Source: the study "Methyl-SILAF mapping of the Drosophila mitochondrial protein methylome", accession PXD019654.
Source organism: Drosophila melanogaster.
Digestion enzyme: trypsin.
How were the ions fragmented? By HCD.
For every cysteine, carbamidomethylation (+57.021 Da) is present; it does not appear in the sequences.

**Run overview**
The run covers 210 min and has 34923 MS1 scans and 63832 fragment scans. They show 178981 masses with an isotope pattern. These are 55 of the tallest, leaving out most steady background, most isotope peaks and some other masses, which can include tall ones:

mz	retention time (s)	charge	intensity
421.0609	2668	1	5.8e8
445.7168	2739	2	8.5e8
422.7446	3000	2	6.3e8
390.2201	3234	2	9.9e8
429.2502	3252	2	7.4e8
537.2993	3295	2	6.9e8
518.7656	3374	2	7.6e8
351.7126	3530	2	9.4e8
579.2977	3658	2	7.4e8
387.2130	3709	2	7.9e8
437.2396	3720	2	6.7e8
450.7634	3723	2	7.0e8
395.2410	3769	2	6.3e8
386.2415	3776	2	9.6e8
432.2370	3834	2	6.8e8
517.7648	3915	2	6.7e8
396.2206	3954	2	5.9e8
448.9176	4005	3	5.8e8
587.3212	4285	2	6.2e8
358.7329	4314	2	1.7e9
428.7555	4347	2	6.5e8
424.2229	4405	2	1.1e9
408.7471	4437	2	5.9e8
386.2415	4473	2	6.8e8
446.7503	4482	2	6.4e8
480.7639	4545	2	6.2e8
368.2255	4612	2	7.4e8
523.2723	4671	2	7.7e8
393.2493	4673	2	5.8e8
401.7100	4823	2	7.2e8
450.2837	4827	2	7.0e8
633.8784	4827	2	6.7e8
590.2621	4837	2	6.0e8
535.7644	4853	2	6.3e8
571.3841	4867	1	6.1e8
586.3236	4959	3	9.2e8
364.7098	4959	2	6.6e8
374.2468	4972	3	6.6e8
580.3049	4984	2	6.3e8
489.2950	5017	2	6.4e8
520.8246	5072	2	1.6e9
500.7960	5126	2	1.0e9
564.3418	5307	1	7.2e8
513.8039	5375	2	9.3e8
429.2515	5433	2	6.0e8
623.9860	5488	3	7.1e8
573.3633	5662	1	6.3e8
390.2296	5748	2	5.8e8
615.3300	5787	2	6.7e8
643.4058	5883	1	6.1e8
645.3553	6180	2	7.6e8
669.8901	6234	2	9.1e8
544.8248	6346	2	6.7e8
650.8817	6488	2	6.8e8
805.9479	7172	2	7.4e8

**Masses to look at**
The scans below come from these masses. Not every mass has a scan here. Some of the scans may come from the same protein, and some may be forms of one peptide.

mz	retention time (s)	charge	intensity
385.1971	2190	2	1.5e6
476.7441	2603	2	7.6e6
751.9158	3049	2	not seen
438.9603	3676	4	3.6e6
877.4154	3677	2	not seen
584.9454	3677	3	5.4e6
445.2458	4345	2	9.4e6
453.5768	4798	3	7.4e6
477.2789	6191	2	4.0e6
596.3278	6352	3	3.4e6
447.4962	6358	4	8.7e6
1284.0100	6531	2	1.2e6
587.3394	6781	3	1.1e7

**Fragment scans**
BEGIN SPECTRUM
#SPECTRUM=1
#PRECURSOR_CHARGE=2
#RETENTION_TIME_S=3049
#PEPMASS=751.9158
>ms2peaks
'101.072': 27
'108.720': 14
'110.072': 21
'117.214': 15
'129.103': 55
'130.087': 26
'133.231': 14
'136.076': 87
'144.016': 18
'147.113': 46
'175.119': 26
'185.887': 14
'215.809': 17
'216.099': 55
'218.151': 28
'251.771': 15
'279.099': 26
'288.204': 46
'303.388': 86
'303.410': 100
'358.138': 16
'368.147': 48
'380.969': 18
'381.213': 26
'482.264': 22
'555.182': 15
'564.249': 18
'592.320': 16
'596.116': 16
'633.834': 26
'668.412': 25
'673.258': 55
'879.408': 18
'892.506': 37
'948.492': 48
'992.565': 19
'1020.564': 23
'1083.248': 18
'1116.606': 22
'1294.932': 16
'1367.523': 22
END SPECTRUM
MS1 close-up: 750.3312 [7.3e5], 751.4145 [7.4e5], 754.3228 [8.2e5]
First choice: LREAVVSHQTYAK with an M+1 precursor
Posterior probability: 0.99
Peaks accounted for:
- y(1), 147.113
- y(2), 218.151
- y(3), 381.213
- y(4), 482.264
- b(6), 668.412
- b(8), 892.506
- b(9), 1020.564
- y(1)-H2O, 129.103
- y(1)-NH3, 130.087
- b(11)-H2O++, 633.834
- a(9), 992.565
- Imm-Q, 101.072
- Imm-H, 110.072
- Imm-Y, 136.076

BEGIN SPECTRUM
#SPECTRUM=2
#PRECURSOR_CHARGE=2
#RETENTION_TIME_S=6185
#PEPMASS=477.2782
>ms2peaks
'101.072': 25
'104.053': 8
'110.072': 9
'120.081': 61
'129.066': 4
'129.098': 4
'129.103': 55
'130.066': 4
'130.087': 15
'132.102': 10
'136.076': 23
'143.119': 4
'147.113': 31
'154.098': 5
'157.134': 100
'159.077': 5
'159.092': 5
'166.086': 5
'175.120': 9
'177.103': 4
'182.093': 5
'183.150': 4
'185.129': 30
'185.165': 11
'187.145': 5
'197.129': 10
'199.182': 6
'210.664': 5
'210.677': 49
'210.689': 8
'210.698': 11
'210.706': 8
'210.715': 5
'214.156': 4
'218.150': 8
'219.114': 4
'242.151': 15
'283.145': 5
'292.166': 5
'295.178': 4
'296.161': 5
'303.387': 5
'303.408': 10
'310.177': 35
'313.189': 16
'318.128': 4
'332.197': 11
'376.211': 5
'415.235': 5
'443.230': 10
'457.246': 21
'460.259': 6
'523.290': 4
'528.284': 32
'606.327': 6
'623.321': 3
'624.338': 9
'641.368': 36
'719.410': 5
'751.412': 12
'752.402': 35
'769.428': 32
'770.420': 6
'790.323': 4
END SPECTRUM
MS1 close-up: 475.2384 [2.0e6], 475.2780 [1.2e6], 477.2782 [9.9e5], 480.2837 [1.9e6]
First choice: ALQLAFYK
Posterior probability: 0.99
Peaks accounted for:
- y(1), 147.113
- y(2), 310.177
- y(3), 457.246
- y(4), 528.284
- y(5), 641.368
- y(6), 769.428
- b(2), 185.129
- b(3), 313.189
- y(1)-H2O, 129.103
- y(1)-NH3, 130.087
- y(2)-H2O, 292.166
- y(5)-NH3, 624.338
- y(6)-NH3, 752.402
- b(3)-H2O, 295.178
- b(3)-NH3, 296.161
- a(2), 157.134
- LQ-CO internal, 214.156
- AF internal, 219.114
- LQ internal, 242.151
- LAF internal, 332.197
- QLAF internal, 460.259
- Imm-Q, 101.072
- Imm-F, 120.081
- Imm-Y, 136.076

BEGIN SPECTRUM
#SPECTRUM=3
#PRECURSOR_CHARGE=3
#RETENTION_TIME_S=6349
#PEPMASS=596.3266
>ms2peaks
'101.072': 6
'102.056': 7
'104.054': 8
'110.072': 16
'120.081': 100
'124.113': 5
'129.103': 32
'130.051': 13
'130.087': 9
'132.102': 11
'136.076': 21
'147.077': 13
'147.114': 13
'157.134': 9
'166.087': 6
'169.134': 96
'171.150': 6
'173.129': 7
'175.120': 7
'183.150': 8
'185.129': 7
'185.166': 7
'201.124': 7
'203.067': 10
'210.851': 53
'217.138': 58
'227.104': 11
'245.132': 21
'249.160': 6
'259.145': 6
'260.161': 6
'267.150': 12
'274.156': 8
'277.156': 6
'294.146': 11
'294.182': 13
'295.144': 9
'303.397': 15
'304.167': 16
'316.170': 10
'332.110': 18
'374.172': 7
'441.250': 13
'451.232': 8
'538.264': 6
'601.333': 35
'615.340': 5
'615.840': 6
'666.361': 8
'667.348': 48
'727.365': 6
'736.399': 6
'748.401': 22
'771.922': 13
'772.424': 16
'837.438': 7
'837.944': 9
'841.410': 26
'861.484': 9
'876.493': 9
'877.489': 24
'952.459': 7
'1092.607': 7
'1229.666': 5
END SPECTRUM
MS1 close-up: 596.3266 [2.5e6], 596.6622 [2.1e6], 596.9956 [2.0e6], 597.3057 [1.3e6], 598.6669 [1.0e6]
First choice: LMALEHSKPIPEFFK
Posterior probability: 0.99
Peaks accounted for:
- y(1), 147.114
- y(2), 294.182
- y(3), 441.250
- y(5), 667.348
- y(7), 877.489
- y(9), 1092.607
- y(10), 1229.666
- y(10)++, 615.340
- y(12)++, 736.399
- y(13)++, 771.922
- y(14)++, 837.438
- b(2), 245.132
- b(3), 316.170
- y(1)-H2O, 129.103
- y(1)-NH3, 130.087
- y(2)-NH3, 277.156
- a(2), 217.138
- PEF internal, 374.172
- ALEH internal, 451.232
- Imm-E, 102.056
- Imm-M, 104.054
- Imm-H, 110.072
- Imm-F, 120.081
- y(10)++ isotope, 615.840
- y(13)++ isotope, 772.424
- y(14)++ isotope, 837.944

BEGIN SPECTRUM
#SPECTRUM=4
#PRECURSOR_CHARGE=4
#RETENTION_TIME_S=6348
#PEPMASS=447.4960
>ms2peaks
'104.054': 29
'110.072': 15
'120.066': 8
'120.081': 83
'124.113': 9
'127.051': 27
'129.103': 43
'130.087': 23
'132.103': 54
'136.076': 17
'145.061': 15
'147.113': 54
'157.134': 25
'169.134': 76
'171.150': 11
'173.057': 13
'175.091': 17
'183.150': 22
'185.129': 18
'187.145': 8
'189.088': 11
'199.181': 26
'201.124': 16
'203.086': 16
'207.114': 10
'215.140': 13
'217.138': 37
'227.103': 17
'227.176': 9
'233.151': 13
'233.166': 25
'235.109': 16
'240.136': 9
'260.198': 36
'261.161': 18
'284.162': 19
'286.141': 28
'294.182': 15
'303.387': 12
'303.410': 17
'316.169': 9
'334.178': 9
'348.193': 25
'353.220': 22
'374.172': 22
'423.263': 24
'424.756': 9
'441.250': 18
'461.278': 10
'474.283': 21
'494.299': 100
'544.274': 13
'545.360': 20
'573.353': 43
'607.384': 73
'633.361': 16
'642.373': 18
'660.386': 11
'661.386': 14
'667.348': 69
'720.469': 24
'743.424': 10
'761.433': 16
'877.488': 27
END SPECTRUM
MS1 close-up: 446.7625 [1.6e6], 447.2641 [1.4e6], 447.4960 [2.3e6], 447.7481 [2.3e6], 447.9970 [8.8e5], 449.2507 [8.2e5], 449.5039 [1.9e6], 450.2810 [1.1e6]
Same neutral mass as scan 3, at another charge and at about the same time. Shared peaks include scan 3's b(3), y(1), y(2), y(3), y(5) and y(7).
First choice: LMALEHSKPIPEFFK
Posterior probability: 0.90
Peaks accounted for:
- y(1), 147.113
- y(2), 294.182
- y(3), 441.250
- y(5), 667.348
- y(5)++, 334.178
- y(7), 877.488
- b(3), 316.169
- y(1)-H2O, 129.103
- y(1)-NH3, 130.087
- a(2), 217.138
- PEF internal, 374.172
- Imm-M, 104.054
- Imm-H, 110.072
- Imm-F, 120.081

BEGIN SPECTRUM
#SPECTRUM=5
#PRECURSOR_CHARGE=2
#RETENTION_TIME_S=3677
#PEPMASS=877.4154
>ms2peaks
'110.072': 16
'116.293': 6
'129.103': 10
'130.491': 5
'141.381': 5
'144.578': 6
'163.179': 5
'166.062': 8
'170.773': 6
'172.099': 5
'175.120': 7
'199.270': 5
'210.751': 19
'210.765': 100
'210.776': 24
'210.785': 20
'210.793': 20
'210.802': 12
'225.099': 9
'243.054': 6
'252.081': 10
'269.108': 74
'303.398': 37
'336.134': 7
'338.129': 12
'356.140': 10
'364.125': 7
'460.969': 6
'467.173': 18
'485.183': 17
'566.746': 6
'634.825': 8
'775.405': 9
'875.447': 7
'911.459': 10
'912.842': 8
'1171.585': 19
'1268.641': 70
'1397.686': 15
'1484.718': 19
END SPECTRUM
First choice: MHSEPPAQYESAHLR with an M+1 precursor
Posterior probability: 0.90
Peaks accounted for:
- y(1), 175.120
- y(7), 875.447
- y(10), 1171.585
- y(11), 1268.641
- y(11)++, 634.825
- y(12), 1397.686
- y(13), 1484.718
- b(2), 269.108
- b(3), 356.140
- b(4), 485.183
- b(3)-H2O, 338.129
- b(4)-H2O, 467.173
- HS internal, 225.099
- Imm-H, 110.072

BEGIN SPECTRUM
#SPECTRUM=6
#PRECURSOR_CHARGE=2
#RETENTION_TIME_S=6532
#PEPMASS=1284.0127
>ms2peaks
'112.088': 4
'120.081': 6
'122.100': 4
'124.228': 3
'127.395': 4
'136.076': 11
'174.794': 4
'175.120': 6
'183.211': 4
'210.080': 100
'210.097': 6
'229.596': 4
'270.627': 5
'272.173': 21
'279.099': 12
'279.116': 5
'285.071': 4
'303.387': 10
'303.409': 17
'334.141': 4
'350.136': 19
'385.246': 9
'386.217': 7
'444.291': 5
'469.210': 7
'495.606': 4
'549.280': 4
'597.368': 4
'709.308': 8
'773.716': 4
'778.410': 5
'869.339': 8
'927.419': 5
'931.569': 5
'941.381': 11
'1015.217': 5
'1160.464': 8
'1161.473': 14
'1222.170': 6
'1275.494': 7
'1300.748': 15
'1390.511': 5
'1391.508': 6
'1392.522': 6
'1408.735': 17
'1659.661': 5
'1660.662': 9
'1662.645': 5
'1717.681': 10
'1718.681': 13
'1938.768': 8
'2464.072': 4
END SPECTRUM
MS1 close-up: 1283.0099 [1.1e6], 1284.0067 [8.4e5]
First choice: YDAFMGYGPATDDGYACCYNPR with an M+3 precursor
Posterior probability: 0.99
Peaks accounted for:
- y(1), 175.120
- y(2), 272.173
- y(3), 386.217
- y(4), 549.280
- y(5), 709.308
- y(6), 869.339
- y(9), 1160.464
- y(10), 1275.494
- y(11), 1390.511
- y(14), 1659.661
- b(2), 279.099
- b(3), 350.136
- DAF internal, 334.141
- Imm-R-NH3, 112.088
- Imm-F, 120.081
- Imm-Y, 136.076
- y(9) isotope, 1161.473
- y(11) isotope, 1391.508
- y(11) 2nd isotope, 1392.522
- y(14) isotope, 1660.662

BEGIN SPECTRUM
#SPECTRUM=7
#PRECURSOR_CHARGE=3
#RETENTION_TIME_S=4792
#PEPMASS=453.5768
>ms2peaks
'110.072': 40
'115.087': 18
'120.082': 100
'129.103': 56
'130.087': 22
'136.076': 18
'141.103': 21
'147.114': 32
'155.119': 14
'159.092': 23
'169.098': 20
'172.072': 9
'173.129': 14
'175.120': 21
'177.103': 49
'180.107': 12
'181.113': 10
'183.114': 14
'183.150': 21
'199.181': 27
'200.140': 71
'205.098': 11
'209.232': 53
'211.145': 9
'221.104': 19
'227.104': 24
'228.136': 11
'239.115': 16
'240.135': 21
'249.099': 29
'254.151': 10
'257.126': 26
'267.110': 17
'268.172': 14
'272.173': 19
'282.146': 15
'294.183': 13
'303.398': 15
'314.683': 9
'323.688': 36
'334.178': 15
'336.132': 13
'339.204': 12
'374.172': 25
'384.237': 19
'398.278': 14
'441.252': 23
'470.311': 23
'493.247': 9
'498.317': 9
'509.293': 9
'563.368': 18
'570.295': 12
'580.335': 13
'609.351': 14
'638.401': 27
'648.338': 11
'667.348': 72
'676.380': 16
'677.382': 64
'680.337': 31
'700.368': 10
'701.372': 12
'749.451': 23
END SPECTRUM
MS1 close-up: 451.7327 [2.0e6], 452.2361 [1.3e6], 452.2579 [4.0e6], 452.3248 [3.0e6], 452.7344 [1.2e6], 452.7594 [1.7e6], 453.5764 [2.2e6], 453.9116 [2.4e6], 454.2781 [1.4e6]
Relative to scan 4, the neutral mass is about 428.25 Da lighter. Recurring here: scan 4's y(1), y(2), y(3), y(5) and y(5)++.
First choice: EHSKPIPEFFK
Posterior probability: 0.99
Peaks accounted for:
- y(1), 147.114
- y(2), 294.183
- y(3), 441.252
- y(4), 570.295
- y(5), 667.348
- y(5)++, 334.178
- b(2), 267.110
- y(1)-H2O, 129.103
- y(1)-NH3, 130.087
- b(2)-H2O, 249.099
- b(3)-H2O, 336.132
- a(2), 239.115
- PEF internal, 374.172
- Imm-H, 110.072
- Imm-F, 120.082

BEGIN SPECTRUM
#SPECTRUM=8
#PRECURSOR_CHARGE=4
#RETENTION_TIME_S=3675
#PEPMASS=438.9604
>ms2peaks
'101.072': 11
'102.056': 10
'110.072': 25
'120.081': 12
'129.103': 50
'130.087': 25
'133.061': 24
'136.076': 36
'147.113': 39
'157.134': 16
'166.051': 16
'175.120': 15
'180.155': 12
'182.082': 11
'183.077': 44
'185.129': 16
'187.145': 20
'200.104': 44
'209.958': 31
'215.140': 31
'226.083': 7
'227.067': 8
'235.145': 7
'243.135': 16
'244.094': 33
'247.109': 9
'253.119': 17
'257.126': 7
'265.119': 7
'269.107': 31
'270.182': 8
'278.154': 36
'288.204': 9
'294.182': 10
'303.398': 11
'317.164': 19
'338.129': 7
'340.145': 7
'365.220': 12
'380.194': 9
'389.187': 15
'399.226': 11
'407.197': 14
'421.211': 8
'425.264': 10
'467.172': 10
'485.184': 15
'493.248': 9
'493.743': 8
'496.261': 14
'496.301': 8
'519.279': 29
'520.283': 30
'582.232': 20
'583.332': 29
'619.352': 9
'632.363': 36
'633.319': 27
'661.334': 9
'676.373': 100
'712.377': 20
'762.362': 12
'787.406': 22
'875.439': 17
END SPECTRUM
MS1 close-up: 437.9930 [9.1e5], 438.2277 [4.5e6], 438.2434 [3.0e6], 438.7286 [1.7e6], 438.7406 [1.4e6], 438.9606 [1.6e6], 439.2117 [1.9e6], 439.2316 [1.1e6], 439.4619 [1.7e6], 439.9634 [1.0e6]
First choice: MHSEPPAQYESAHLR
Posterior probability: 0.99
Peaks accounted for:
- y(1), 175.120
- y(2), 288.204
- y(3), 425.264
- y(4), 496.301
- y(5), 583.332
- y(6), 712.377
- y(7), 875.439
- b(2), 269.107
- b(4), 485.184
- b(5), 582.232
- b(6)++, 340.145
- y(8)-H2O++, 493.248
- y(8)-NH3++, 493.743
- b(3)-H2O, 338.129
- b(4)-H2O, 467.172
- Imm-Q, 101.072
- Imm-E, 102.056
- Imm-H, 110.072
- Imm-Y, 136.076

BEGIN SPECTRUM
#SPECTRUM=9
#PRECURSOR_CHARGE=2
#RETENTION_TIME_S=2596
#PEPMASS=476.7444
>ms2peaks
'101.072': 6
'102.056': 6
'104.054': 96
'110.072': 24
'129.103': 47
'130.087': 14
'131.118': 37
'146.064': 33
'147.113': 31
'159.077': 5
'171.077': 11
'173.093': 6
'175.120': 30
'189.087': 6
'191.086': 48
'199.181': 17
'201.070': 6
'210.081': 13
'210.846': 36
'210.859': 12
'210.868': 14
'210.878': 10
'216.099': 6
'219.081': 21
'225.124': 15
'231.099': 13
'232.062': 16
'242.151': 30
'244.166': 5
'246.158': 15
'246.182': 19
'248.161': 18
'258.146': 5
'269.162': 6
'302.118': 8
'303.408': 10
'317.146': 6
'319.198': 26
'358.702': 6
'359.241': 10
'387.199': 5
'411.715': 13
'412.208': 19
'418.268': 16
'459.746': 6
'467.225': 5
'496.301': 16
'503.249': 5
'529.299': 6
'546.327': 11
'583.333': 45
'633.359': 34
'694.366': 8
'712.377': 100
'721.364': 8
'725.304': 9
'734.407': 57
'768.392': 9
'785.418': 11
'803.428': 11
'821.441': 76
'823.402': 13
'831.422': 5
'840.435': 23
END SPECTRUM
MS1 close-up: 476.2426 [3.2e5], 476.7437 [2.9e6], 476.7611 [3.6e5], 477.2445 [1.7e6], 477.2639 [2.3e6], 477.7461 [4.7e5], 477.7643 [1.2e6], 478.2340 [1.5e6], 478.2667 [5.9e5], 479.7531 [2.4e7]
First choice: MSTSQVATK
Posterior probability: 0.99
Peaks accounted for:
- y(1), 147.113
- y(2), 248.161
- y(3), 319.198
- y(4), 418.268
- y(5), 546.327
- y(6), 633.359
- y(7), 734.407
- y(8), 821.441
- b(2), 219.081
- y(1)-H2O, 129.103
- y(1)-NH3, 130.087
- y(5)-NH3, 529.299
- y(7)-H2O++, 358.702
- y(8)-H2O, 803.428
- b(2)-H2O, 201.070
- b(3)-H2O, 302.118
- a(2), 191.086
- TSQ internal, 317.146
- Imm-Q, 101.072
- Imm-M, 104.054
Looks chimeric with: LQESHLAR (2+, m/z 477.26): y(1) 175.120, b(2) 242.151, y(2) 246.158, y(3) 359.241, y(4) 496.301, y(5) 583.333, y(6) 712.377, y(7) 840.435

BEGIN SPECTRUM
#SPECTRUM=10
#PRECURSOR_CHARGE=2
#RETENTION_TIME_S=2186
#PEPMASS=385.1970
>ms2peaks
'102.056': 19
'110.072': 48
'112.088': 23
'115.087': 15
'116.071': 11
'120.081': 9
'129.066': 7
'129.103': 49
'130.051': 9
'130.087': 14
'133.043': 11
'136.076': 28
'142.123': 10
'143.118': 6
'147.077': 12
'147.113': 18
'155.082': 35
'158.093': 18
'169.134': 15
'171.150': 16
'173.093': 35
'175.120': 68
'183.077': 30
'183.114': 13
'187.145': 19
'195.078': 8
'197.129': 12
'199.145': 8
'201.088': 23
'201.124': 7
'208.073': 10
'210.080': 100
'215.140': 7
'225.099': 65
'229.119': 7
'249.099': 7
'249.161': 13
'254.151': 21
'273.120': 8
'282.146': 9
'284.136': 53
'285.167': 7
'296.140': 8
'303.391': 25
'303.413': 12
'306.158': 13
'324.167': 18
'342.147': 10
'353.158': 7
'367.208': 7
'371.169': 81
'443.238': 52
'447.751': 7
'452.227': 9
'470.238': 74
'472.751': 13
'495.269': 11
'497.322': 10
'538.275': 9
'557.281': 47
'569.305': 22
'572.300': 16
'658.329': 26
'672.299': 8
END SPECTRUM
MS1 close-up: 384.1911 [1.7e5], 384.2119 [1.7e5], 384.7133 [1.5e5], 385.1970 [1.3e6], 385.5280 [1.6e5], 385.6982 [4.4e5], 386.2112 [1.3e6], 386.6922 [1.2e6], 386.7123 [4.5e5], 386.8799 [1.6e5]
First choice: EAVVSHQ
Posterior probability: 0.98
Peaks accounted for:
- y(1), 147.077
- y(2), 284.136
- y(3), 371.169
- y(4), 470.238
- y(5), 569.305
- b(2), 201.088
- y(1)-H2O, 129.066
- y(1)-NH3, 130.051
- y(3)-H2O, 353.158
- y(4)-H2O, 452.227
- b(2)-H2O, 183.077
- b(3)-H2O, 282.146
- a(1), 102.056
- a(2), 173.093
- VSH-H2O internal, 306.158
- VSH internal, 324.167
- Imm-H, 110.072

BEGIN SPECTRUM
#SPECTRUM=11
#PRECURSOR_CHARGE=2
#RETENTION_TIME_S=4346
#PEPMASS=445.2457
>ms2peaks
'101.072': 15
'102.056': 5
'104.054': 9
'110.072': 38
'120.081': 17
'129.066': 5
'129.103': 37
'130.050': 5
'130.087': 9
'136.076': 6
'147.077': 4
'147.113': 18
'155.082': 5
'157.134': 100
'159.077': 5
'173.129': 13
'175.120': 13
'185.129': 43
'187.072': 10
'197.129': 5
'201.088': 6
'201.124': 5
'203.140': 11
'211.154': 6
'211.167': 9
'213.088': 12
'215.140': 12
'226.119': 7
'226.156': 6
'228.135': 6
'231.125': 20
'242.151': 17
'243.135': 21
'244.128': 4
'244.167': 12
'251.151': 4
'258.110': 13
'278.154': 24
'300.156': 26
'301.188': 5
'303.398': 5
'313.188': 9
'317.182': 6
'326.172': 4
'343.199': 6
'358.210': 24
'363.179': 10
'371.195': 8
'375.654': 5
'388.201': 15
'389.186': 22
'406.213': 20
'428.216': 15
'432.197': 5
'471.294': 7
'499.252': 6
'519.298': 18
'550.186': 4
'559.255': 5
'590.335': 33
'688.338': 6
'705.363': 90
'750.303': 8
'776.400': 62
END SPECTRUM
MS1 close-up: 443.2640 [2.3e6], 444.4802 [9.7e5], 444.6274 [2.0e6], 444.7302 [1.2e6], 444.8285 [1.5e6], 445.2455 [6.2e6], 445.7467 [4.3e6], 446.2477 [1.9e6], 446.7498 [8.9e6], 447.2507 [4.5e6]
First choice: LADALQMK
Posterior probability: 0.99
Peaks accounted for:
- y(1), 147.113
- y(2), 278.154
- y(3), 406.213
- y(4), 519.298
- y(5), 590.335
- y(6), 705.363
- y(7), 776.400
- b(2), 185.129
- b(3), 300.156
- b(4), 371.195
- y(1)-H2O, 129.103
- y(1)-NH3, 130.087
- y(3)-H2O, 388.201
- y(3)-NH3, 389.186
- y(6)-NH3, 688.338
- a(2), 157.134
- a(4), 343.199
- AD-CO internal, 159.077
- AD internal, 187.072
- LQ internal, 242.151
- ADA internal, 258.110
- ALQ internal, 313.188
- DALQ internal, 428.216
- Imm-Q, 101.072
- Imm-M, 104.054

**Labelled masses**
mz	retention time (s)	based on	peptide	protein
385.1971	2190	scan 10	EAVVSHQ	CRAT
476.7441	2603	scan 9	MSTSQVATK	CRAT
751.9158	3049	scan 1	LREAVVSHQTYAK with an M+1 precursor	CRAT
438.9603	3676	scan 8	MHSEPPAQYESAHLR	CRAT
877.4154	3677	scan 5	MHSEPPAQYESAHLR with an M+1 precursor	CRAT
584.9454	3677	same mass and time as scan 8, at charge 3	MHSEPPAQYESAHLR	CRAT
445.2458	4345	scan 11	LADALQMK	CRAT
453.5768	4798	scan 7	EHSKPIPEFFK	CRAT
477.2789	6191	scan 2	ALQLAFYK	CRAT
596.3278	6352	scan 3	LMALEHSKPIPEFFK	CRAT
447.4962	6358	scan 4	LMALEHSKPIPEFFK	CRAT
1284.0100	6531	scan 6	YDAFMGYGPATDDGYACCYNPR with an M+3 precursor	CRAT
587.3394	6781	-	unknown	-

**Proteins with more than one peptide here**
- Scans 1, 2, 3, 4, 5, 6, 7, 8, 9, 10 and 11: 9 peptides of Carnitine O-Acetyl-Transferase, isoform A (CRAT, Q9VI16). These scans cover residues 436-443, 469-491, 529-541, 558-572 and 584-614 of its 662 residues.